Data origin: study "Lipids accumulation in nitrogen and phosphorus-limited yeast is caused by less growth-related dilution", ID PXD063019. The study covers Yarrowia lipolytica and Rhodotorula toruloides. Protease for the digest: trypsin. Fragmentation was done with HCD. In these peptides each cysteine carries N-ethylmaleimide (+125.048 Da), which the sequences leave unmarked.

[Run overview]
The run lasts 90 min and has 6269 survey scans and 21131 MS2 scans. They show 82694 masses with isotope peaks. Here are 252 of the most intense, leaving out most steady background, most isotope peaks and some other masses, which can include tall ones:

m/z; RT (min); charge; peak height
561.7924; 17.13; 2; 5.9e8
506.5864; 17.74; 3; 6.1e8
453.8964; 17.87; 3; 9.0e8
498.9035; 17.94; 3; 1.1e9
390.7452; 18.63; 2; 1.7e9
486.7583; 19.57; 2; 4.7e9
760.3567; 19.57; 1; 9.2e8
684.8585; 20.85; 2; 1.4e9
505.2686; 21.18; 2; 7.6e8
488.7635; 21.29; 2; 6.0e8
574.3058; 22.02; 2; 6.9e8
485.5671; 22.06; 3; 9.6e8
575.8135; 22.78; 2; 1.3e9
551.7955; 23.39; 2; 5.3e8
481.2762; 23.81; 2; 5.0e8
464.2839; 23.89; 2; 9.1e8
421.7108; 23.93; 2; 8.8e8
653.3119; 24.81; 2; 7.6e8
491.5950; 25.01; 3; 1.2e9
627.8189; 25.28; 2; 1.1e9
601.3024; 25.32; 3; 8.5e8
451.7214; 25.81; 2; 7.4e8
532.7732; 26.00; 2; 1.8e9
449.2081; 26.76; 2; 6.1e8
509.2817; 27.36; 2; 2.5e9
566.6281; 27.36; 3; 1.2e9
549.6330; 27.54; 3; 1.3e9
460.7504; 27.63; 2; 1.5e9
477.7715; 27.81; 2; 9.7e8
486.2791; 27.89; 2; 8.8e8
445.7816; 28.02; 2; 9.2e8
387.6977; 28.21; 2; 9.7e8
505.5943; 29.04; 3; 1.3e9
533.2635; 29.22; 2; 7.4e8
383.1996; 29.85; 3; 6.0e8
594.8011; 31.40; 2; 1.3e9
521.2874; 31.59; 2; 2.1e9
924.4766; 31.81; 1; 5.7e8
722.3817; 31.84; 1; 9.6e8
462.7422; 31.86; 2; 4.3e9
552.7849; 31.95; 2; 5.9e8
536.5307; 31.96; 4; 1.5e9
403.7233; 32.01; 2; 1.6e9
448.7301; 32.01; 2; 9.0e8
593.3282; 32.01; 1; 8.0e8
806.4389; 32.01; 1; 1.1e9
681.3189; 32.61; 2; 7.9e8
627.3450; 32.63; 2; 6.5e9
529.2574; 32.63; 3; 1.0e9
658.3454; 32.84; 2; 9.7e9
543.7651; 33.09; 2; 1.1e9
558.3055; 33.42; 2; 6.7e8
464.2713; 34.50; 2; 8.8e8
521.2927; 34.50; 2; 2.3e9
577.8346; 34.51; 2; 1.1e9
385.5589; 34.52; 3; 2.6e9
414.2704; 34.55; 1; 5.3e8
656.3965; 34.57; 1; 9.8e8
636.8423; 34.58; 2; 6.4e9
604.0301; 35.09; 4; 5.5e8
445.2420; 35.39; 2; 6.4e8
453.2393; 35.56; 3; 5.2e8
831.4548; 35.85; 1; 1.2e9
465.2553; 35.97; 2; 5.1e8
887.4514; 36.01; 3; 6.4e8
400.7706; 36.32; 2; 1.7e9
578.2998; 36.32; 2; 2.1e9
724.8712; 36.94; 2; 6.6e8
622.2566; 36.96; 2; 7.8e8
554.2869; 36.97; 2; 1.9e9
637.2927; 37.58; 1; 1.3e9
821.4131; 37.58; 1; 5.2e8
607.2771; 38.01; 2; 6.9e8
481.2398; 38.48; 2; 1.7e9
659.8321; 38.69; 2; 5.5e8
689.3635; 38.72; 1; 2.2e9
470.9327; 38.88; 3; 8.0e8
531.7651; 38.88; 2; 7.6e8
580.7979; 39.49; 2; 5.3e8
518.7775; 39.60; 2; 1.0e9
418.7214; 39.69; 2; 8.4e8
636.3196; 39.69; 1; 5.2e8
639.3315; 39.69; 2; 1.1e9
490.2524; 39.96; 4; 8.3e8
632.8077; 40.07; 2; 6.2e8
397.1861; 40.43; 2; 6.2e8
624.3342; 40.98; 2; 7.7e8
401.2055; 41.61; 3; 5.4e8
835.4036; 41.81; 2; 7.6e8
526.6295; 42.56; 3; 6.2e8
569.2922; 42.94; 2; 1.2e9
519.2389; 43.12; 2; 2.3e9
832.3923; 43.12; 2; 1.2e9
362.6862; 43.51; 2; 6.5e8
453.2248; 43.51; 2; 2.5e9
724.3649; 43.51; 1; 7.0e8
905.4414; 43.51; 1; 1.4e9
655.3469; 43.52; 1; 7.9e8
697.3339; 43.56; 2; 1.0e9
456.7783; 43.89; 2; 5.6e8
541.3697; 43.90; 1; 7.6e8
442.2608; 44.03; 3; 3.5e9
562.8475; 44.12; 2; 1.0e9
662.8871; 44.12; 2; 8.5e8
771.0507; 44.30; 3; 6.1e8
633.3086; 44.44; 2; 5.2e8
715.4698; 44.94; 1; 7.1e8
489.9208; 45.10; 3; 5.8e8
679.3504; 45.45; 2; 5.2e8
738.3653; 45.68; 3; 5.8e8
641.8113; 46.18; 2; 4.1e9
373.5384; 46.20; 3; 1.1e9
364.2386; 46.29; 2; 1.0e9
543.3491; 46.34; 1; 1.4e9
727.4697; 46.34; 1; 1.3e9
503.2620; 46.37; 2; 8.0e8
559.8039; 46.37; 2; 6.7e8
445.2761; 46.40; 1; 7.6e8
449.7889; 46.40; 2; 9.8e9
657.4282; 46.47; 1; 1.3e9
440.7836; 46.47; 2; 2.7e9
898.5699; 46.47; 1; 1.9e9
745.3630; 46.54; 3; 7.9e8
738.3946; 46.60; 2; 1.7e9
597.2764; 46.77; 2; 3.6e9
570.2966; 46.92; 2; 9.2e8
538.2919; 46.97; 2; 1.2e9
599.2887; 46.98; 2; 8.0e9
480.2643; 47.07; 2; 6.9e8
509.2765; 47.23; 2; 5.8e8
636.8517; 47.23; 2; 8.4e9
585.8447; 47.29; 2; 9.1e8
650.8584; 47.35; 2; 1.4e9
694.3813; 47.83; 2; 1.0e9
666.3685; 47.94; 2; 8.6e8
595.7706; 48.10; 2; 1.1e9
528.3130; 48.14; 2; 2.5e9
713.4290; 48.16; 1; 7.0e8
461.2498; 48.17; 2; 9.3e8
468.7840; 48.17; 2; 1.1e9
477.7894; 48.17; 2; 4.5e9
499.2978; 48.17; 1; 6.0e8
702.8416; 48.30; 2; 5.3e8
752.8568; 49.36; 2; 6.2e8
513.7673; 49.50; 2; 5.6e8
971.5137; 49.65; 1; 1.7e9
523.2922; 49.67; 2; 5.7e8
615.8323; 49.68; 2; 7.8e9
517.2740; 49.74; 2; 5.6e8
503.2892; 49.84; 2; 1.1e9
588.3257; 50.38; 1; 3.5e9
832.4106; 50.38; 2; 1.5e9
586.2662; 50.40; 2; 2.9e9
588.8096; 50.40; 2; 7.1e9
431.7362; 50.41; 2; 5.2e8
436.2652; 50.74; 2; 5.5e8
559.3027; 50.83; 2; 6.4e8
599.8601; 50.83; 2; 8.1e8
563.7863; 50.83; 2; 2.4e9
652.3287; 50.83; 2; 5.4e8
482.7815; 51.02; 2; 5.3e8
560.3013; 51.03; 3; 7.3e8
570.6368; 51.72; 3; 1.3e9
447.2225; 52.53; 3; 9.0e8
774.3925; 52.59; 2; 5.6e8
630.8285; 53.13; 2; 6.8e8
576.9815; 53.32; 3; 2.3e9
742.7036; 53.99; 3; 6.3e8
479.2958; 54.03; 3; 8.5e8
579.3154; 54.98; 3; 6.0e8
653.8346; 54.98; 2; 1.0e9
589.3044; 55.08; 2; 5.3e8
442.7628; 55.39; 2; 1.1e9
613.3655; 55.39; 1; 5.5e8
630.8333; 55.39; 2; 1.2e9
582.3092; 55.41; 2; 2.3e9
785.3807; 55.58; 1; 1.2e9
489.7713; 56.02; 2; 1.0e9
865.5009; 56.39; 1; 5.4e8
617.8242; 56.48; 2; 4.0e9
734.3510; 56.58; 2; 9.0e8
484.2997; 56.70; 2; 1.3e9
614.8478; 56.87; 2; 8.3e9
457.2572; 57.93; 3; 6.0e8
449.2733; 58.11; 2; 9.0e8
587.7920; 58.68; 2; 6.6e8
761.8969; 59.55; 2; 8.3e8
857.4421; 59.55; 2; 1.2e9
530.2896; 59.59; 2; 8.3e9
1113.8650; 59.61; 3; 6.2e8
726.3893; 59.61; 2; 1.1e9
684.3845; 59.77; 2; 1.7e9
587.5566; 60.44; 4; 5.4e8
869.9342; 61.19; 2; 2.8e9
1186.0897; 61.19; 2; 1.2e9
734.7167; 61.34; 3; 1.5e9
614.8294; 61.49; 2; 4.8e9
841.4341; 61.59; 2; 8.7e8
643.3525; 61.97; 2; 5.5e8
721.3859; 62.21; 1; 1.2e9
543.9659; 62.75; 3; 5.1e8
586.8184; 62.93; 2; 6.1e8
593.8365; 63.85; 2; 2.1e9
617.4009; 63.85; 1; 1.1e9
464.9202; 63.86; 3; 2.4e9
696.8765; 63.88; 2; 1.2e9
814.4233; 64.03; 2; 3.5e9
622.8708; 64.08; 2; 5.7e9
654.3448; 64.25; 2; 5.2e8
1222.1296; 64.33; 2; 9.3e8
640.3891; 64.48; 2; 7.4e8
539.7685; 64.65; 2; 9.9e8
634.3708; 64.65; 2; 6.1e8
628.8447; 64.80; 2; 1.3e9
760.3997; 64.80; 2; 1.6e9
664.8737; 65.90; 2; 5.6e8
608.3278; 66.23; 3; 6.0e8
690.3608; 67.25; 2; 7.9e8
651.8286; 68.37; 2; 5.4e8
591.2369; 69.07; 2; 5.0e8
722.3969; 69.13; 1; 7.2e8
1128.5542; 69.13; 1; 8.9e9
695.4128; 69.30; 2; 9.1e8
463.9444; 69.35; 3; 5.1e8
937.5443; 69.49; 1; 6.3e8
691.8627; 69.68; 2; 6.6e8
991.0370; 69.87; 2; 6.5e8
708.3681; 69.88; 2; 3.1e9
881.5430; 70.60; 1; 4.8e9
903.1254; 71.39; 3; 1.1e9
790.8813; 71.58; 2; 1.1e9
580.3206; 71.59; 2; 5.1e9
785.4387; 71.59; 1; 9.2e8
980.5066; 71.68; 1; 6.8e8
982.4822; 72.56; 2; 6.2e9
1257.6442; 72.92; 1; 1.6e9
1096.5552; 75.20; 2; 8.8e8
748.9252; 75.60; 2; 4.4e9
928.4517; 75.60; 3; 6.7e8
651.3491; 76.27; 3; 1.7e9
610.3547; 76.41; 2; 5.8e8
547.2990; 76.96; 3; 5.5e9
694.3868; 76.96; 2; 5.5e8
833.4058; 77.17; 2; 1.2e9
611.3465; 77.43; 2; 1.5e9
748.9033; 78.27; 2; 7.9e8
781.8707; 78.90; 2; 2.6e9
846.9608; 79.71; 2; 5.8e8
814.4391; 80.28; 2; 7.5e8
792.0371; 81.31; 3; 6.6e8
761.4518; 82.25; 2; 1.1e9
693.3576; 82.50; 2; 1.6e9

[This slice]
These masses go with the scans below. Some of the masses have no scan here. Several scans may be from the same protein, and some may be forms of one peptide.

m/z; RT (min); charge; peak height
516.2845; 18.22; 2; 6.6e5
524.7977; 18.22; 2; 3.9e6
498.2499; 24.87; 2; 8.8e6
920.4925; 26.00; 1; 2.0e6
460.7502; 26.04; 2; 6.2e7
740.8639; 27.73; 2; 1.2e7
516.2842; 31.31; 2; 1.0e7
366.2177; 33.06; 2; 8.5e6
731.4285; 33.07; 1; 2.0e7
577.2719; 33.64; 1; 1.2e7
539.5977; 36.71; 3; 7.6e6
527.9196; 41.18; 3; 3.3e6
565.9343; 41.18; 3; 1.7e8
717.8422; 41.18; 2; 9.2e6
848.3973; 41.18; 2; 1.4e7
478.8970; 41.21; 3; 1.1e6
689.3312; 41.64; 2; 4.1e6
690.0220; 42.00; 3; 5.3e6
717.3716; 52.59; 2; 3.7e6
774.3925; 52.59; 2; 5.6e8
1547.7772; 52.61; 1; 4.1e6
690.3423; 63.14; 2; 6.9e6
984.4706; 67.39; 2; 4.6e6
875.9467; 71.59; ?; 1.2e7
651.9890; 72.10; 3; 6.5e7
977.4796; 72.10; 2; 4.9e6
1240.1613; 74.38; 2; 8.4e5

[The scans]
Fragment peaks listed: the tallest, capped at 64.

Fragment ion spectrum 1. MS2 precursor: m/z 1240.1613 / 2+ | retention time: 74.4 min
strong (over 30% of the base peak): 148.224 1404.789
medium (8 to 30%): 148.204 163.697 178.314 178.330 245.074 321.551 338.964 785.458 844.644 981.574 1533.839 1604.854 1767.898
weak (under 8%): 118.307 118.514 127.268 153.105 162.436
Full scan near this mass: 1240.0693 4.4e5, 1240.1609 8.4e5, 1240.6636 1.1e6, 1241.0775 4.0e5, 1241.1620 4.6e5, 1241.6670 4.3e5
Assigned peaks: 785.46 = y7, 981.57 = y9 +PV, 1404.79 = y14, 1533.84 = y15 +E, 1604.85 = y16 +A, 1767.90 = y17 +Y
Peptide call: VQNASLVYAEPPTGAPVPGETLIR, probability 0.90
Protein: Enoyl reductase (ER) domain-containing protein (FGENESH: predicted gene_9.408, A0A0K3CPT9)

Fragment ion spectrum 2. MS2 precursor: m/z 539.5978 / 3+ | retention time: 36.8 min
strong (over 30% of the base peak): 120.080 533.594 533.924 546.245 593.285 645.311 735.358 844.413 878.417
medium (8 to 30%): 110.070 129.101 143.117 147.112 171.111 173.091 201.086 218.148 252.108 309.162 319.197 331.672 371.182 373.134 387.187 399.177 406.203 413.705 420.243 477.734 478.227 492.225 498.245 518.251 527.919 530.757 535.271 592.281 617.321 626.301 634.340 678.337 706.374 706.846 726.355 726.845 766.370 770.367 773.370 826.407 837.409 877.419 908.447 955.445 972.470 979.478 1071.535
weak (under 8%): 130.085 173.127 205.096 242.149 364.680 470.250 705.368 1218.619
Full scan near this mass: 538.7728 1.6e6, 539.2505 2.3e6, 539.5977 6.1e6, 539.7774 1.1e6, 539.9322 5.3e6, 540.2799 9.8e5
Assigned peaks: 147.11 = y1 +K, 218.15 = y2 +A, 319.20 = y3 +T, 420.24 = y4 +T, 535.27 = y5 +D, 634.34 = y6 +V, 844.41 = y8 +GH[Oxidation], 972.47 = y9 +Q, 1071.54 = y10 +V, 1218.62 = y11 +F, 678.34 = y12^2 +H, 706.85 = y13^2 +G, 735.36 = y14^2 +G, 205.10 = b2 +FG, 399.18 = b4 +GH, 546.25 = b5 +F, 645.31 = b6 +V, 773.37 = b7 +Q, 387.19 = b7^2, 492.23 = b9^2 +GH[Oxidation], 129.10 = y1-H2O, 130.09 = y1-NH3, 309.16 = y6-NH3^2, 770.37 = y7-NH3, 826.41 = y8-H2O, 413.71 = y8-H2O^2, 955.45 = y9-NH3, 477.73 = y9-H2O^2, 478.23 = y9-NH3^2, 726.36 = y14-H2O^2, 371.18 = a4, 518.25 = a5, 617.32 = a6, 533.59 = parent-H2O^3, 533.92 = parent-NH3^3, 173.09 = int TA, 252.11 = int GGH, 110.07 = imm(H), 120.08 = imm(F)
Peptide call: FGGHFVQGH[Oxidation]VDTTAK, probability 0.75
Protein: Riboflavin synthase (AAT19DRAFT_12495, A0A2T0AGE6), if the peptide is right

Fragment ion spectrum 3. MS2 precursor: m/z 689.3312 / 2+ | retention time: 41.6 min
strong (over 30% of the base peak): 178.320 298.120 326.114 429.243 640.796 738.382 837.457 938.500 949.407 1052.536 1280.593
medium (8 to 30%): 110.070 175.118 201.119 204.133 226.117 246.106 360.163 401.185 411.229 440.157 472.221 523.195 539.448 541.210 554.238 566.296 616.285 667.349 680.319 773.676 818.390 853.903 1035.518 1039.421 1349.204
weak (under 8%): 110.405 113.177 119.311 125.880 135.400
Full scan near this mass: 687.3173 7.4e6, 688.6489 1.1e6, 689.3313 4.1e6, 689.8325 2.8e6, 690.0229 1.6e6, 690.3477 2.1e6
Assigned peaks: 204.13 = y2 +GK, 429.24 = y4 +PQ, 566.30 = y5 +H, 667.35 = y6 +T, 738.38 = y7 +A, 837.46 = y8 +V, 938.50 = y9 +T, 1052.54 = y10 +N, 1280.59 = y11 +C, 640.80 = y11^2, 326.11 = b2 +PC, 440.16 = b3 +N, 541.21 = b4 +T, 949.41 = b8, 616.29 = b11^2 +PQG, 411.23 = y4-H2O, 1035.52 = y10-NH3, 523.20 = b4-H2O, 298.12 = a2, 680.32 = parent-H2O^2, 226.12 = int PQ, 110.07 = imm(H)
Peptide call: PCNTVATHPQGK, probability 0.99
Protein: Eukaryotic translation initiation factor 3 subunit I (FGENESH: predicted gene_14.185, A0A0K3CMA7)

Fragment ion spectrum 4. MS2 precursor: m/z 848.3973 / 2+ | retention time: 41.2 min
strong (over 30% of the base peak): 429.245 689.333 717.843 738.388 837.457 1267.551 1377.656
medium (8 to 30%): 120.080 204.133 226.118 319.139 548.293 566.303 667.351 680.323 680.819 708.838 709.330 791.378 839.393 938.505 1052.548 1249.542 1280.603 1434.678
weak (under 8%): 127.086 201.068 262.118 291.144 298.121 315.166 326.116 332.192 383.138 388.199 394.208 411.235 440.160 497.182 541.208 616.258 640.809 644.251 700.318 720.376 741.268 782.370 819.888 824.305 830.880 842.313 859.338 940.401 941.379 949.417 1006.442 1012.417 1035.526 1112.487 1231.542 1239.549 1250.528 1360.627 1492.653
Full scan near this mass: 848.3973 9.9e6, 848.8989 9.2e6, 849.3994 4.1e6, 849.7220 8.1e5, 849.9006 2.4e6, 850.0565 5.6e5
Against scan 3, this peptide measures about 318.13 Da heavier. Recurring here: that scan's y5, y6, y7, y8, y9, y10, y11 and y11^2. Moved by the same mass: that scan's b2 to 644.25 (b6 here), b4 to 859.34 (b8 here), b8 to 1267.55 (b12 here).
Assigned peaks: 204.13 = y2 +GK, 332.19 = y3 +Q, 429.25 = y4 +P, 566.30 = y5 +H, 667.35 = y6 +T, 738.39 = y7 +A, 837.46 = y8 +V, 938.51 = y9 +T, 1052.55 = y10 +N, 1280.60 = y11 +C, 640.81 = y11^2, 1377.66 = y12 +P, 689.33 = y12^2, 1434.68 = y13 +G, 717.84 = y13^2, 791.38 = y14^2 +F, 819.89 = y15^2 +G, 262.12 = b3 +GGF, 319.14 = b4 +G, 644.25 = b6 +PC, 859.34 = b8 +NT, 1267.55 = b12, 1492.65 = b14 +PQ, 315.17 = y3-NH3, 411.24 = y4-H2O, 720.38 = y7-H2O, 1035.53 = y10-NH3, 1360.63 = y12-NH3, 680.32 = y12-H2O^2, 680.82 = y12-NH3^2, 708.84 = y13-H2O^2, 709.33 = y13-NH3^2, 782.37 = y14-H2O^2, 741.27 = b7-NH3, 842.31 = b8-NH3, 940.40 = b9-H2O, 941.38 = b9-NH3, 1012.42 = b10-NH3, 1112.49 = b11-H2O, 1249.54 = b12-H2O, 1250.53 = b12-NH3, 291.14 = a4, 616.26 = a6, 1239.55 = a12, 839.39 = parent-H2O^2, 226.12 = int PQ, 298.12 = int PC-CO, 326.12 = int PC, 383.14 = int GPC, 440.16 = int PCN, 497.18 = int GPCN, 541.21 = int PCNT, 120.08 = imm(F)
Peptide call: GGFGPCNTVATHPQGK, probability 0.99
Protein: Eukaryotic translation initiation factor 3 subunit I (FGENESH: predicted gene_14.185, A0A0K3CMA7)

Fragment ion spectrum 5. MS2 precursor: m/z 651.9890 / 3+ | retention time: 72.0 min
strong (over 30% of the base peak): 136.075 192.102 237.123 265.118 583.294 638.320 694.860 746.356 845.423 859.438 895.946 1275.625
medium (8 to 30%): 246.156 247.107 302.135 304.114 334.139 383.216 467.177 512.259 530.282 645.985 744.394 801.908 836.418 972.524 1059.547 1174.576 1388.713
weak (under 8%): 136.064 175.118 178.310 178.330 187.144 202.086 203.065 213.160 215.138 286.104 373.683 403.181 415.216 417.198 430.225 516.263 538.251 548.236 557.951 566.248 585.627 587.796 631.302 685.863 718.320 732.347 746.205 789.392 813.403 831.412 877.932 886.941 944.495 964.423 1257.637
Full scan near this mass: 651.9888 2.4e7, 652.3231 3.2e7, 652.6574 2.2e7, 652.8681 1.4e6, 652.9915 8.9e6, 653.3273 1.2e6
Assigned peaks: 175.12 = y1 +R, 246.16 = y2 +A, 383.22 = y3 +H, 512.26 = y4 +E, 583.29 = y5 +A, 746.36 = y6 +Y, 373.68 = y6^2, 859.44 = y7 +L, 430.23 = y7^2, 972.52 = y8 +L, 1059.55 = y9 +S, 530.28 = y9^2, 1174.58 = y10 +D, 587.80 = y10^2, 1275.63 = y11 +T, 638.32 = y11^2, 1388.71 = y12 +L, 694.86 = y12^2, 744.39 = y13^2 +V, 801.91 = y14^2 +D, 845.42 = y15^2 +S, 895.95 = y16^2 +T, 265.12 = b2 +YT, 467.18 = b4 +SD, 566.25 = b5 +V, 685.86 = y12-H2O^2, 836.42 = y15-H2O^2, 886.94 = y16-H2O^2, 247.11 = b2-H2O, 334.14 = b3-H2O, 548.24 = b5-H2O, 964.42 = b9-H2O, 237.12 = a2, 538.25 = a5, 645.99 = parent-H2O^3, 187.14 = int LT-CO, 203.07 = int SD, 213.16 = int VL, 215.14 = int LT, 286.10 = int TSD-H2O, 302.14 = int SDV, 304.11 = int TSD, 403.18 = int TSDV, 415.22 = int SDVL, 417.20 = int LTDS, 136.08 = imm(Y)
Peptide call: YTSDVLTDSLLYAEHAR, probability 0.99
Protein: RHTO0S23e01222g1_1 (RHTO0S_23e01222g, A0A061BMC8)

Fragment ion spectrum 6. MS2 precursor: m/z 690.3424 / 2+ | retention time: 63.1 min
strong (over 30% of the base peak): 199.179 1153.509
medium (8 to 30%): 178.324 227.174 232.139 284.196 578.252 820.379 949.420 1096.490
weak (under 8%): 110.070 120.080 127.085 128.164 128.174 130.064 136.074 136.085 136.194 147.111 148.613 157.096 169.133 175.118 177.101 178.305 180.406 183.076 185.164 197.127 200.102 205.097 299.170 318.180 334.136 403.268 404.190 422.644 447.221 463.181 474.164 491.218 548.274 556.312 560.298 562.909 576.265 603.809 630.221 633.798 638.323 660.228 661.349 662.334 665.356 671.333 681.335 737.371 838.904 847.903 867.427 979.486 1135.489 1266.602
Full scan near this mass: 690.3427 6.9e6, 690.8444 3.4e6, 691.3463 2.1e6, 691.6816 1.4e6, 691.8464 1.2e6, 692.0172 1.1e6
Assigned peaks: 175.12 = y1 +R, 232.14 = y2 +G, 404.19 = y4 +GD, 491.22 = y5 +S, 578.25 = y6 +S, 820.38 = y8 +EL, 949.42 = y9 +E, 1096.49 = y10 +F, 1153.51 = y11 +G, 1266.60 = y12 +I, 633.80 = y12^2, 227.17 = b2 +II, 284.20 = b3 +G, 560.30 = b5 +FE, 1135.49 = y11-H2O, 671.33 = b6-H2O, 199.18 = a2, 681.34 = parent-H2O^2, 177.10 = int GF-CO, 205.10 = int GF, 318.18 = int IGF, 334.14 = int GFE, 447.22 = int IGFE, 463.18 = int GFEE, 120.08 = imm(F)
Peptide call: IIGFEELSSGDGR, probability 0.75; ILGFEELSSGDGR, probability 0.20
Protein: alcohol dehydrogenase (FGENESH: predicted gene_7.349, A0A0K3CGK2)

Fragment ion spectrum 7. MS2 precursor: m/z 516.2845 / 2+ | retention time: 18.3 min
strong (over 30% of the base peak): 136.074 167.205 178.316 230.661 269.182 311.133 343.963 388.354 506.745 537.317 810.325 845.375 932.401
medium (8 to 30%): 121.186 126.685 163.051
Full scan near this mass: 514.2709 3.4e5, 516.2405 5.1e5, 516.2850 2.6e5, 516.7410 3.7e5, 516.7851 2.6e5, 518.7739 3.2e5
Assigned peaks: 537.32 = y4, 311.13 = b3 +[Gln->pyro-Glu]-QQA, 136.07 = imm(Y)
Peptide call: [Gln->pyro-Glu]-QQALAAYRK, probability 0.90
Protein: ATP-dependent 26S proteasome regulatory subunit (FGENESH: predicted gene_7.338, A0A0K3CHI5)

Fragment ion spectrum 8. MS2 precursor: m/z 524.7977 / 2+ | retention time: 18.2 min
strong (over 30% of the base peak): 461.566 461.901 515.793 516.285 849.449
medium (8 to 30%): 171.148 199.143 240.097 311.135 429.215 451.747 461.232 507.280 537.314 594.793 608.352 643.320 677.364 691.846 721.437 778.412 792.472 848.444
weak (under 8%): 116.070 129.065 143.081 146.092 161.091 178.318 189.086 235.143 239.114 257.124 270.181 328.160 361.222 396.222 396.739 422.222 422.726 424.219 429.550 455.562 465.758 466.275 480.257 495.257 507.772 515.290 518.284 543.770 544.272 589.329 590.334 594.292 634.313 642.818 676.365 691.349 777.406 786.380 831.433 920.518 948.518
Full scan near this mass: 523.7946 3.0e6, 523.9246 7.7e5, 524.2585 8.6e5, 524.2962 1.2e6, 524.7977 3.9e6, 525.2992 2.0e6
Assigned peaks: 466.28 = y3 +YRK, 537.31 = y4 +A, 608.35 = y5 +A, 721.44 = y6 +L, 361.22 = y6^2, 792.47 = y7 +A, 396.74 = y7^2, 920.52 = y8 +Q, 257.12 = b2 +QQ, 328.16 = b3 +A, 451.75 = b8^2, 239.11 = b2-H2O, 240.10 = b2-NH3, 311.14 = b3-NH3, 424.22 = b4-NH3, 495.26 = b5-NH3, 515.79 = parent-H2O^2, 516.29 = parent-NH3^2, 143.08 = int AA
Peptide call: QQALAAYRK, probability 0.99
Protein: ATP-dependent 26S proteasome regulatory subunit (FGENESH: predicted gene_7.338, A0A0K3CHI5)

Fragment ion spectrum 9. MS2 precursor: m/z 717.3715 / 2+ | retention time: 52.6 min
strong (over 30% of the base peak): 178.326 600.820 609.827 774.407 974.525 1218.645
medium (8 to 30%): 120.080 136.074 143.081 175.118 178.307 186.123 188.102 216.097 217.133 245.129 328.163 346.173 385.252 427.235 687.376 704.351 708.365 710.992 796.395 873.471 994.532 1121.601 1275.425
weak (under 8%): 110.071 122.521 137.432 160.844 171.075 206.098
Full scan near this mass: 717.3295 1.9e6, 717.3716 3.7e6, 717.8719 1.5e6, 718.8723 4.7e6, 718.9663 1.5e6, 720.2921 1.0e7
Assigned peaks: 175.12 = y1 +R, 385.25 = y3 +PL, 687.38 = y7, 774.41 = y8 +S, 873.47 = y9 +V, 974.53 = y10 +T, 1121.60 = y11 +F, 1218.65 = y12 +P, 609.83 = y12^2, 216.10 = b2 +NT, 600.82 = y12-H2O^2, 188.10 = a2, 708.37 = parent-H2O^2, 217.13 = int PF-CO, 245.13 = int PF, 328.16 = int TPF-H2O, 346.17 = int TPF, 120.08 = imm(F)
Peptide call: NTPFTVSGSGTPLR, probability 0.99
Protein: GDP-L-fucose synthase (FGENESH: predicted gene_10.264, A0A0K3CQT2)

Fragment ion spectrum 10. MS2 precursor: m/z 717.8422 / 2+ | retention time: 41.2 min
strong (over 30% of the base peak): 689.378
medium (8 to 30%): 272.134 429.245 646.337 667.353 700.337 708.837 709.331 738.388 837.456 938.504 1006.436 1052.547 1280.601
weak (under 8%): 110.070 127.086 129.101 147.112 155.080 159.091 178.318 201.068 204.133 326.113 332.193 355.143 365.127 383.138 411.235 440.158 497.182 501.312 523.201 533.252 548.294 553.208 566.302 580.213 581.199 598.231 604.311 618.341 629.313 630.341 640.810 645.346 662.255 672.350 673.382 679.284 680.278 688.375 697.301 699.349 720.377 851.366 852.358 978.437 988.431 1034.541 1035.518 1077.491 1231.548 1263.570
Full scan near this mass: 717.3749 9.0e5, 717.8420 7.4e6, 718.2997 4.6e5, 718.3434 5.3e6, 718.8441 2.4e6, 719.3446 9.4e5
Against scan 3, the neutral mass is about 57.02 Da heavier. Recurring here: scan 3's y5, y6, y7, y8, y9, y10, y11 and y11^2. Shifted by that mass: scan 3's b2 to 383.14 (b3 here), b3 to 497.18 (b4 here), b4 to 598.23 (b5 here), b8 to 1006.44 (b9 here).
Assigned peaks: 147.11 = y1 +K, 204.13 = y2 +G, 332.19 = y3 +Q, 429.25 = y4 +P, 566.30 = y5 +H, 667.35 = y6 +T, 738.39 = y7 +A, 837.46 = y8 +V, 938.50 = y9 +T, 1052.55 = y10 +N, 1280.60 = y11 +C, 640.81 = y11^2, 155.08 = b2 +GP, 383.14 = b3 +C, 497.18 = b4 +N, 598.23 = b5 +T, 697.30 = b6 +V, 1006.44 = b9 +ATH, 1231.55 = b11 +PQ, 129.10 = y1-H2O, 411.24 = y4-H2O, 720.38 = y7-H2O, 1034.54 = y10-H2O, 1035.52 = y10-NH3, 1263.57 = y11-NH3, 365.13 = b3-H2O, 580.21 = b5-H2O, 581.20 = b5-NH3, 679.28 = b6-H2O, 680.28 = b6-NH3, 851.37 = b8-H2O, 852.36 = b8-NH3, 988.43 = b9-H2O, 127.09 = a2, 355.14 = a3, 708.84 = parent-H2O^2, 709.33 = parent-NH3^2, 440.16 = int PCN, 110.07 = imm(H)
Peptide call: GPCNTVATHPQGK, probability 0.99
Protein: Eukaryotic translation initiation factor 3 subunit I (FGENESH: predicted gene_14.185, A0A0K3CMA7)

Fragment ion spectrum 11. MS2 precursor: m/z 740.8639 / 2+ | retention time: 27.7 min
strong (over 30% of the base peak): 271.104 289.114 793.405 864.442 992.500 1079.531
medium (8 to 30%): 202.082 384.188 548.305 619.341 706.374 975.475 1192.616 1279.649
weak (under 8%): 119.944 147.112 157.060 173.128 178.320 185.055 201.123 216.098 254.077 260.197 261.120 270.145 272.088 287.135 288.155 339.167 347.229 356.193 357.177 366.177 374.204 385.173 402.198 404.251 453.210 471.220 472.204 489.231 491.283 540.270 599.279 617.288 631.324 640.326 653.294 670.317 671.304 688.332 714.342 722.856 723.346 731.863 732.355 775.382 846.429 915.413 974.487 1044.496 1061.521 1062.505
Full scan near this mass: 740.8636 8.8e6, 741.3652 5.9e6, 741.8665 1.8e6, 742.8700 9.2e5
Assigned peaks: 147.11 = y1 +K, 260.20 = y2 +L, 347.23 = y3 +S, 404.25 = y4 +G, 491.28 = y5 +S, 548.31 = y6 +G, 619.34 = y7 +A, 706.37 = y8 +S, 793.41 = y9 +S, 864.44 = y10 +A, 992.50 = y11 +Q, 1079.53 = y12 +S, 540.27 = y12^2, 1192.62 = y13 +L, 1279.65 = y14 +S, 640.33 = y14^2, 202.08 = b2 +SN, 289.11 = b3 +S, 402.20 = b4 +L, 489.23 = b5 +S, 617.29 = b6 +Q, 688.33 = b7 +A, 846.43 = y10-H2O, 974.49 = y11-H2O, 975.48 = y11-NH3, 1061.52 = y12-H2O, 1062.51 = y12-NH3, 631.32 = y14-H2O^2, 185.06 = b2-NH3, 271.10 = b3-H2O, 272.09 = b3-NH3, 384.19 = b4-H2O, 385.17 = b4-NH3, 471.22 = b5-H2O, 472.20 = b5-NH3, 599.28 = b6-H2O, 670.32 = b7-H2O, 671.30 = b7-NH3, 915.41 = b10-H2O, 261.12 = a3, 374.20 = a4, 731.86 = parent-H2O^2, 732.36 = parent-NH3^2, 173.13 = int SL-CO, 201.12 = int SL, 216.10 = int SQ, 270.15 = int SLS-H2O, 287.14 = int SQA, 288.16 = int SLS
Peptide call: SNSLSQASSAGSGSLK, probability 0.99
Protein: BY PROTMAP: gi|647400084|emb|CDR45189.1| RHTO0S10e06480g1_1 [Rhodosporidium toruloides] (FGENESH: predicted gene_6.136, A0A0K3CEK7)

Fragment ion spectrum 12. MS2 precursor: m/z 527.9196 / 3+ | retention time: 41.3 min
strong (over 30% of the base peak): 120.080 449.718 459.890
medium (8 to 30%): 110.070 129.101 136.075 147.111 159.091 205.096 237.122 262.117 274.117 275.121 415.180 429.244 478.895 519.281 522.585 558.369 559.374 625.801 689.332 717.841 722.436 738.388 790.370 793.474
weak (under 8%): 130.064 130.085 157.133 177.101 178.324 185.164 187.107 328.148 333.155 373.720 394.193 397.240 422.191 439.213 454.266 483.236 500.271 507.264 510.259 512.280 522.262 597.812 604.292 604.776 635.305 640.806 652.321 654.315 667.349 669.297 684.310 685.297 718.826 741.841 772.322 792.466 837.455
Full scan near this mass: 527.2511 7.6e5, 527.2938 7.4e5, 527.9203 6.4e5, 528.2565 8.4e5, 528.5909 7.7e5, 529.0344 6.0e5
Against scan 4, the neutral mass is about 114.04 Da lighter. The two peak together, so the shorter may have broken off the longer in the ion source. Recurring here: that scan's y4, y6, y7, y8, y11^2, y12^2 and y13^2. Moved by the same mass: that scan's b4 to 205.10 (b2 here).
Assigned peaks: 147.11 = y1 +K, 429.24 = y4 +PQG, 667.35 = y6 +TH, 738.39 = y7 +A, 837.46 = y8 +V, 640.81 = y11^2 +CNT, 689.33 = y12^2 +P, 459.89 = y12^3, 717.84 = y13^2 +G, 478.90 = y13^3, 205.10 = b2 +FG, 129.10 = y1-H2O, 130.09 = y1-NH3, 187.11 = y2-NH3, 177.10 = a2, 110.07 = imm(H), 120.08 = imm(F)
Peptide call: FGPCNTVATHPQGK, probability 0.99
Protein: Eukaryotic translation initiation factor 3 subunit I (FGENESH: predicted gene_14.185, A0A0K3CMA7)

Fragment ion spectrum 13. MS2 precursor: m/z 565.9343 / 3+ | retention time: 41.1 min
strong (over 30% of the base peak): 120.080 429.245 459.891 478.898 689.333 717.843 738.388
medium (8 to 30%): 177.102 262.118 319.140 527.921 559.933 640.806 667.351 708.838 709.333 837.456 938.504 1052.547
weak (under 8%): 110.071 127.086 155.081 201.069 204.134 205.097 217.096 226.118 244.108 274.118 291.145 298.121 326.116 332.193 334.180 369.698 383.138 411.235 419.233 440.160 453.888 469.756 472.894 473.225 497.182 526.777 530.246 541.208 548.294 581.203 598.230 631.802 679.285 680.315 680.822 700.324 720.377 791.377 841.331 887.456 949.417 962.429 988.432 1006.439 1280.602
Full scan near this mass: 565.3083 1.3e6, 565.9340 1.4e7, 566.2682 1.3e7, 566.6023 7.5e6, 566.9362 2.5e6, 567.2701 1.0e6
Same neutral mass as scan 4, in a different charge state and at about the same time. The peaks in common include that scan's y8, y9, y10, y11, y11^2, y12^2, y13^2 and y14^2.
Assigned peaks: 204.13 = y2 +GK, 332.19 = y3 +Q, 429.25 = y4 +P, 667.35 = y6 +TH, 334.18 = y6^2, 738.39 = y7 +A, 369.70 = y7^2, 837.46 = y8 +V, 419.23 = y8^2, 938.50 = y9 +T, 469.76 = y9^2, 1052.55 = y10 +N, 526.78 = y10^2, 1280.60 = y11 +C, 640.81 = y11^2, 689.33 = y12^2 +P, 717.84 = y13^2 +G, 478.90 = y13^3, 791.38 = y14^2 +F, 527.92 = y14^3, 262.12 = b3 +GGF, 319.14 = b4 +G, 411.24 = y4-H2O, 720.38 = y7-H2O, 631.80 = y11-H2O^2, 680.82 = y12-NH3^2, 708.84 = y13-H2O^2, 709.33 = y13-NH3^2, 244.11 = b3-H2O, 841.33 = b8-H2O, 291.15 = a4, 559.93 = parent-H2O^3, 127.09 = int GP-CO, 155.08 = int GP, 177.10 = int GF-CO, 205.10 = int GF, 226.12 = int PQ, 298.12 = int PC-CO, 326.12 = int PC, 383.14 = int GPC, 440.16 = int PCN, 497.18 = int GPCN, 541.21 = int PCNT, 110.07 = imm(H), 120.08 = imm(F)
Peptide call: GGFGPCNTVATHPQGK, probability 0.99
Protein: Eukaryotic translation initiation factor 3 subunit I (FGENESH: predicted gene_14.185, A0A0K3CMA7)

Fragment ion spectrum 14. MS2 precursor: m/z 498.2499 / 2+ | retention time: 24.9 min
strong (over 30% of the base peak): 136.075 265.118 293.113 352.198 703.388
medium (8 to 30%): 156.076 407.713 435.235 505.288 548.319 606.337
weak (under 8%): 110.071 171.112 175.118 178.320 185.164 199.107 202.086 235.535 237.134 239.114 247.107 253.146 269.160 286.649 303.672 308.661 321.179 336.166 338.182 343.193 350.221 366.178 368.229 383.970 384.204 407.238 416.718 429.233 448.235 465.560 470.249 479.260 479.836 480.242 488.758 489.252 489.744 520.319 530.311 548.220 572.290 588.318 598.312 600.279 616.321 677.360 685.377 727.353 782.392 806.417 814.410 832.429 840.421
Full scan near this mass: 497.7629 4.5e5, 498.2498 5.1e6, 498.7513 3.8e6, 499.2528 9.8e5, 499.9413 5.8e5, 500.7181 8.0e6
Assigned peaks: 156.08 = y1 +H, 269.16 = y2 +I, 368.23 = y3 +V, 505.29 = y4 +H, 253.15 = y4^2, 606.34 = y5 +T, 303.67 = y5^2, 703.39 = y6 +P, 352.20 = y6^2, 832.43 = y7 +E, 416.72 = y7^2, 293.11 = b2 +YE, 840.42 = b7, 350.22 = y3-H2O, 588.32 = y5-H2O, 685.38 = y6-H2O, 343.19 = y6-H2O^2, 814.41 = y7-H2O, 407.71 = y7-H2O^2, 265.12 = a2, 489.25 = parent-H2O^2, 489.74 = parent-NH3^2, 171.11 = int PT-CO, 199.11 = int PT, 237.13 = int HV, 239.11 = int TH, 336.17 = int PTH, 338.18 = int THV, 435.24 = int PTHV, 548.32 = int PTHVI, 110.07 = imm(H), 136.08 = imm(Y)
Peptide call: YEPTHVIH, probability 0.99
Protein: GDP-L-fucose synthase (FGENESH: predicted gene_10.264, A0A0K3CQT2)

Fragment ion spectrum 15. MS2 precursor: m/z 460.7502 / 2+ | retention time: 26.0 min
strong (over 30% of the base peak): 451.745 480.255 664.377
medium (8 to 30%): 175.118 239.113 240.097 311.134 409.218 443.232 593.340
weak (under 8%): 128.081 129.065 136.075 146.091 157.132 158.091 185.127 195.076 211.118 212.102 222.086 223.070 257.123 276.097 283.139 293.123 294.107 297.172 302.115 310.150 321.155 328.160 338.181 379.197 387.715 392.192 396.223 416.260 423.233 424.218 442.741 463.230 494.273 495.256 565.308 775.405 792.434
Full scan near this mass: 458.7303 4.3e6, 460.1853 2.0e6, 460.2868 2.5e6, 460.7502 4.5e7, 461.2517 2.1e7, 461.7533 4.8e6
Against scan 8, this peptide measures about 128.09 Da lighter. Shared peaks include scan 8's b2 and b3. Moved by the same mass, divided by the ion's charge: scan 8's y3 to 338.18 (y2 here), y4 to 409.22 (y3 here), y5 to 480.26 (y4 here), y6 to 593.34 (y5 here), y6^2 to 297.17 (y5^2 here).
Assigned peaks: 175.12 = y1 +R, 338.18 = y2 +Y, 409.22 = y3 +A, 480.26 = y4 +A, 593.34 = y5 +L, 297.17 = y5^2, 664.38 = y6 +A, 792.43 = y7 +Q, 257.12 = b2 +QQ, 328.16 = b3 +A, 158.09 = y1-NH3, 321.16 = y2-NH3, 392.19 = y3-NH3, 463.23 = y4-NH3, 775.41 = y7-NH3, 239.11 = b2-H2O, 240.10 = b2-NH3, 310.15 = b3-H2O, 311.13 = b3-NH3, 423.23 = b4-H2O, 424.22 = b4-NH3, 494.27 = b5-H2O, 495.26 = b5-NH3, 565.31 = b6-H2O, 451.75 = parent-H2O^2, 157.13 = int AL-CO, 185.13 = int AL, 136.08 = imm(Y)
Peptide call: QQALAAYR, probability 0.99
Protein: ATP-dependent 26S proteasome regulatory subunit (FGENESH: predicted gene_7.338, A0A0K3CHI5)

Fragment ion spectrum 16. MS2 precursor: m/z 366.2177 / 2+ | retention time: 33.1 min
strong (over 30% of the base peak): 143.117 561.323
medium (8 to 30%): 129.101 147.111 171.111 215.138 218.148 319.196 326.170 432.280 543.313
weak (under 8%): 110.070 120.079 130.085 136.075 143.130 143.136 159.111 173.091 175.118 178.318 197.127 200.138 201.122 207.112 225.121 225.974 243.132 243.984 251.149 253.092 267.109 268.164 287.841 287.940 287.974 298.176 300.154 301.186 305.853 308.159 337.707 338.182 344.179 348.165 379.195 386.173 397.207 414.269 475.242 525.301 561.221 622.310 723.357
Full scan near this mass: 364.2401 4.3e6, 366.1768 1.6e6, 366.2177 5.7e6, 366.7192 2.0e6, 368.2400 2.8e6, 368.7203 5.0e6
Assigned peaks: 147.11 = y1 +K, 218.15 = y2 +A, 319.20 = y3 +T, 432.28 = y4 +L, 561.32 = y5 +E, 337.71 = y6^2 +L, 171.11 = b2 +GL, 300.15 = b3 +E, 129.10 = y1-H2O, 130.09 = y1-NH3, 200.14 = y2-H2O, 201.12 = y2-NH3, 301.19 = y3-H2O, 414.27 = y4-H2O, 543.31 = y5-H2O, 143.12 = a2, 173.09 = int TA, 197.13 = int LT-H2O, 215.14 = int LT, 225.12 = int LE-H2O, 243.13 = int LE, 326.17 = int ELT-H2O, 344.18 = int ELT
Peptide call: GLELTAK, probability 0.90
Protein: chitin synthase (FGENESH: predicted gene_6.57, A0A0K3CC35)

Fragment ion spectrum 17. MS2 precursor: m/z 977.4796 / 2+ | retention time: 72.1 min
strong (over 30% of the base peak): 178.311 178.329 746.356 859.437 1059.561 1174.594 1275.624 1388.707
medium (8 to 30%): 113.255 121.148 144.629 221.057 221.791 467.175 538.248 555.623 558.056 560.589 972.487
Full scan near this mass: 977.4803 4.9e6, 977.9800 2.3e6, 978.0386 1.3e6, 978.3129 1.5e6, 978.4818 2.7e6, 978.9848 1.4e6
Same neutral mass as scan 5, in a different charge state and at about the same time. Recurring here: that scan's b4, y6, y7, y9, y11 and y12.
Assigned peaks: 746.36 = y6, 859.44 = y7 +L, 1059.56 = y9 +SL, 1275.62 = y11 +TD, 1388.71 = y12 +L, 467.18 = b4
Peptide call: YTSDVLTDSLLYAEHAR, probability 0.90
Protein: RHTO0S23e01222g1_1 (RHTO0S_23e01222g, A0A061BMC8)

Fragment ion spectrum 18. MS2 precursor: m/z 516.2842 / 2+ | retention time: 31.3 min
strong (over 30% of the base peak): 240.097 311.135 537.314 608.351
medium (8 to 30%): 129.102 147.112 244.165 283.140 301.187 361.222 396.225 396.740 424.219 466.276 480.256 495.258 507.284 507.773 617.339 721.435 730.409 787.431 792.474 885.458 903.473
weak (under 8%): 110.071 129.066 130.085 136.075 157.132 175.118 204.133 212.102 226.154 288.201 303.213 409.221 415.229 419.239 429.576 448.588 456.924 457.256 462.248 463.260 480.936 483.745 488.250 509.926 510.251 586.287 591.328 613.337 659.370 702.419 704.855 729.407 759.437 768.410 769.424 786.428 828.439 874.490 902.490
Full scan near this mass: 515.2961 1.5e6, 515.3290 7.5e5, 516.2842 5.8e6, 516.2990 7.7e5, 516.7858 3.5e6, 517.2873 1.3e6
Compared with scan 8, this peptide measures about 17.03 Da lighter. Shared peaks include that scan's y3, y4, y5, y6, y6^2, y7 and y7^2. Shifted by that mass: that scan's b2 to 240.10, b3 to 311.14.
Assigned peaks: 147.11 = y1 +K, 303.21 = y2 +R, 466.28 = y3 +Y, 537.31 = y4 +A, 608.35 = y5 +A, 721.44 = y6 +L, 361.22 = y6^2, 792.47 = y7 +A, 396.74 = y7^2, 240.10 = b2 +[Gln->pyro-Glu]-QQ, 311.14 = b3 +A, 424.22 = b4 +L, 495.26 = b5 +A, 885.46 = b8 +AYR, 129.10 = y1-H2O, 130.09 = y1-NH3, 591.33 = y5-NH3, 212.10 = a2, 283.14 = a3, 396.23 = a4, 507.28 = parent-H2O^2, 507.77 = parent-NH3^2, 462.25 = int AAYR, 136.08 = imm(Y)
Peptide call: [Gln->pyro-Glu]-QQALAAYRK, probability 0.99
Protein: ATP-dependent 26S proteasome regulatory subunit (FGENESH: predicted gene_7.338, A0A0K3CHI5)

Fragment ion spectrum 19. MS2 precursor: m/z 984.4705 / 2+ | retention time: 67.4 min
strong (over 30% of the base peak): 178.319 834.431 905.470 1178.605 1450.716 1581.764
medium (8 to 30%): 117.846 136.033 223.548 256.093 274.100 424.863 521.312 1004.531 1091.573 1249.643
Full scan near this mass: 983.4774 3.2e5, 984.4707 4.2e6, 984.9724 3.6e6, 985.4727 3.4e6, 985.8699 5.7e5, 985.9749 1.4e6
Assigned peaks: 521.31 = y4, 834.43 = y7 +PSE, 905.47 = y8 +A, 1004.53 = y9 +V, 1091.57 = y10 +S, 1178.61 = y11 +S, 1249.64 = y12 +A, 1450.72 = y14 +SN, 1581.76 = y15 +M, 274.10 = b3 +ADS, 256.09 = b3-H2O
Peptide call: ADSIMSNASSVAPSEFNLK, probability 0.99
Protein: alcohol dehydrogenase (FGENESH: predicted gene_7.349, A0A0K3CGK2)

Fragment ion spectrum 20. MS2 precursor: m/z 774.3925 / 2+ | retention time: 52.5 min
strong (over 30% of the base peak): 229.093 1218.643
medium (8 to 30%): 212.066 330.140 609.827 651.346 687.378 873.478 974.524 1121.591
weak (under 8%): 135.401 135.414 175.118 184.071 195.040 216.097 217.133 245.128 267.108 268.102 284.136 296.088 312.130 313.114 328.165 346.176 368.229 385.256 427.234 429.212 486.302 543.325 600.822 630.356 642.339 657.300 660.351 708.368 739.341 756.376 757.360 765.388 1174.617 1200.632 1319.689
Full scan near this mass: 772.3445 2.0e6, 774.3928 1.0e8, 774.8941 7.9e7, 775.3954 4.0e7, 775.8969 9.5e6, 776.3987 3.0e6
Against scan 9, this peptide measures about 114.04 Da heavier. The two peak together, so the shorter may have broken off the longer in the ion source. Recurring here: that scan's y1, y3, y7, y9, y10, y11, y12 and y12^2. Shifted by that mass: scan 9's b2 to 330.14 (b3 here).
Assigned peaks: 175.12 = y1 +R, 385.26 = y3 +PL, 486.30 = y4 +T, 543.33 = y5 +G, 630.36 = y6 +S, 687.38 = y7 +G, 873.48 = y9 +VS, 974.52 = y10 +T, 1121.59 = y11 +F, 1218.64 = y12 +P, 609.83 = y12^2, 1319.69 = y13 +T, 660.35 = y13^2, 229.09 = b2 +NN, 330.14 = b3 +T, 368.23 = y3-NH3, 1200.63 = y12-H2O, 600.82 = y12-H2O^2, 651.35 = y13-H2O^2, 708.37 = y14-H2O^2, 212.07 = b2-NH3, 312.13 = b3-H2O, 313.11 = b3-NH3, 657.30 = b6-H2O, 765.39 = parent-H2O^2, 216.10 = int NT, 217.13 = int PF-CO, 245.13 = int PF, 328.17 = int TPF-H2O, 346.18 = int TPF
Peptide call: NNTPFTVSGSGTPLR, probability 0.99
Protein: GDP-L-fucose synthase (FGENESH: predicted gene_10.264, A0A0K3CQT2)

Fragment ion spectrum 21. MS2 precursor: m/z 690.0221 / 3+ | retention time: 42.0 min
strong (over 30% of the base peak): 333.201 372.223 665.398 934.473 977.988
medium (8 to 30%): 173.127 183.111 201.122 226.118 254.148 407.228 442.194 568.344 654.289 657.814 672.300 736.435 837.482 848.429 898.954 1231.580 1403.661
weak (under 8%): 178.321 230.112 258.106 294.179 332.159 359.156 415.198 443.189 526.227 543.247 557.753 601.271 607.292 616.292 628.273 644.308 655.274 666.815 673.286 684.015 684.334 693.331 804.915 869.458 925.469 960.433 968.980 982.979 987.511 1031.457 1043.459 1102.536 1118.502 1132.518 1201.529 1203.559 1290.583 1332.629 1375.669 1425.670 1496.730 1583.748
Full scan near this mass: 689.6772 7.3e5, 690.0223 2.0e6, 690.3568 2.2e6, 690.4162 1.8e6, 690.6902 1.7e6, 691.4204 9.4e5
Assigned peaks: 372.22 = y3 +PQK, 568.34 = y5 +PV, 665.40 = y6 +P, 333.20 = y6^2, 736.44 = y7 +A, 837.48 = y8 +T, 804.92 = y14^2, 848.43 = y15^2 +S, 898.95 = y16^2 +T, 934.47 = y17^2 +A, 977.99 = y18^2 +S, 201.12 = b2 +LS, 987.51 = b9, 1102.54 = b10 +D, 1231.58 = b11 +E, 616.29 = b11^2, 1332.63 = b12 +T, 666.82 = b12^2, 1403.66 = b13 +A, 925.47 = y17-H2O^2, 968.98 = y18-H2O^2, 183.11 = b2-H2O, 254.15 = b3-H2O, 607.29 = b11-H2O^2, 657.81 = b12-H2O^2, 693.33 = b13-H2O^2, 173.13 = a2, 1375.67 = a13, 684.02 = parent-H2O^3, 226.12 = int PQ, 294.18 = int PPV
Peptide call: LSATSLREEDETAPPVPQK, probability 0.99
Protein: alcohol dehydrogenase (FGENESH: predicted gene_7.349, A0A0K3CGK2)

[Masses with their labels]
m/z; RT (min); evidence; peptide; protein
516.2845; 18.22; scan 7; [Gln->pyro-Glu]-QQALAAYRK; ATP-dependent 26S proteasome regulatory subunit (A0A0K3CHI5)
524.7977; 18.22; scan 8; QQALAAYRK; ATP-dependent 26S proteasome regulatory subunit (A0A0K3CHI5)
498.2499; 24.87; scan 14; YEPTHVIH; GDP-L-fucose synthase (A0A0K3CQT2)
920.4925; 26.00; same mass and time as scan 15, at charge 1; QQALAAYR; ATP-dependent 26S proteasome regulatory subunit (A0A0K3CHI5)
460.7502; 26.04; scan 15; QQALAAYR; ATP-dependent 26S proteasome regulatory subunit (A0A0K3CHI5)
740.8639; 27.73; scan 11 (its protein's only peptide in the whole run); SNSLSQASSAGSGSLK; BY PROTMAP: gi|647400084|emb|CDR45189.1| RHTO0S10e06480g1_1 [Rhodosporidium toruloides] (A0A0K3CEK7) (rests on one peptide)
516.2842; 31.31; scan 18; [Gln->pyro-Glu]-QQALAAYRK; ATP-dependent 26S proteasome regulatory subunit (A0A0K3CHI5)
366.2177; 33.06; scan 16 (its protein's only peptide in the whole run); GLELTAK; chitin synthase (A0A0K3CC35) (rests on one peptide)
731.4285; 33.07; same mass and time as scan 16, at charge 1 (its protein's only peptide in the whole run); GLELTAK; chitin synthase (A0A0K3CC35) (rests on one peptide)
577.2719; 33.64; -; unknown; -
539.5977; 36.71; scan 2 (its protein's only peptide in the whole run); FGGHFVQGH[Oxidation]VDTTAK (uncertain); Riboflavin synthase (A0A2T0AGE6), if the peptide is right (rests on one peptide)
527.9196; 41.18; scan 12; FGPCNTVATHPQGK; Eukaryotic translation initiation factor 3 subunit I (A0A0K3CMA7)
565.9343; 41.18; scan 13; GGFGPCNTVATHPQGK; Eukaryotic translation initiation factor 3 subunit I (A0A0K3CMA7)
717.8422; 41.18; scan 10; GPCNTVATHPQGK; Eukaryotic translation initiation factor 3 subunit I (A0A0K3CMA7)
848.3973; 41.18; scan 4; GGFGPCNTVATHPQGK; Eukaryotic translation initiation factor 3 subunit I (A0A0K3CMA7)
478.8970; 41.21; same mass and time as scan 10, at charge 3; GPCNTVATHPQGK; Eukaryotic translation initiation factor 3 subunit I (A0A0K3CMA7)
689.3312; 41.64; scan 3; PCNTVATHPQGK; Eukaryotic translation initiation factor 3 subunit I (A0A0K3CMA7)
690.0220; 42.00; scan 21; LSATSLREEDETAPPVPQK; alcohol dehydrogenase (A0A0K3CGK2)
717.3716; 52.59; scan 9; NTPFTVSGSGTPLR; GDP-L-fucose synthase (A0A0K3CQT2)
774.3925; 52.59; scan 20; NNTPFTVSGSGTPLR; GDP-L-fucose synthase (A0A0K3CQT2)
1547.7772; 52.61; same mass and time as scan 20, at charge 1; NNTPFTVSGSGTPLR; GDP-L-fucose synthase (A0A0K3CQT2)
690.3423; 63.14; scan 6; IIGFEELSSGDGR (I or L uncertain); alcohol dehydrogenase (A0A0K3CGK2)
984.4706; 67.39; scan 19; ADSIMSNASSVAPSEFNLK; alcohol dehydrogenase (A0A0K3CGK2)
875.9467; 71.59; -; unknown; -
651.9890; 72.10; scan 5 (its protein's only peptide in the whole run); YTSDVLTDSLLYAEHAR; RHTO0S23e01222g1_1 (A0A061BMC8) (rests on one peptide)
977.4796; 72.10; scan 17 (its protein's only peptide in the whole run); YTSDVLTDSLLYAEHAR; RHTO0S23e01222g1_1 (A0A061BMC8) (rests on one peptide)
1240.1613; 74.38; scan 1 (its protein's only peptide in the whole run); VQNASLVYAEPPTGAPVPGETLIR; Enoyl reductase (ER) domain-containing protein (A0A0K3CPT9) (rests on one peptide)

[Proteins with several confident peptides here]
- Scans 3, 4, 10, 12 and 13: 4 peptides of Eukaryotic translation initiation factor 3 subunit I (FGENESH: predicted gene_14.185, A0A0K3CMA7). These scans cover residues 296-311 of its 345 residues.
- Scans 6, 19 and 21: 3 peptides of alcohol dehydrogenase (FGENESH: predicted gene_7.349, A0A0K3CGK2). These scans cover residues 1025-1043, 2112-2124 and 2939-2957 of its 2991 residues.
- Scans 7, 8, 15 and 18: 2 peptides of ATP-dependent 26S proteasome regulatory subunit (FGENESH: predicted gene_7.338, A0A0K3CHI5). These scans cover residues 20-28 of its 403 residues.
- Scans 9, 14 and 20: 3 peptides of GDP-L-fucose synthase (FGENESH: predicted gene_10.264, A0A0K3CQT2). These scans cover residues 66-73 and 206-220 of its 333 residues.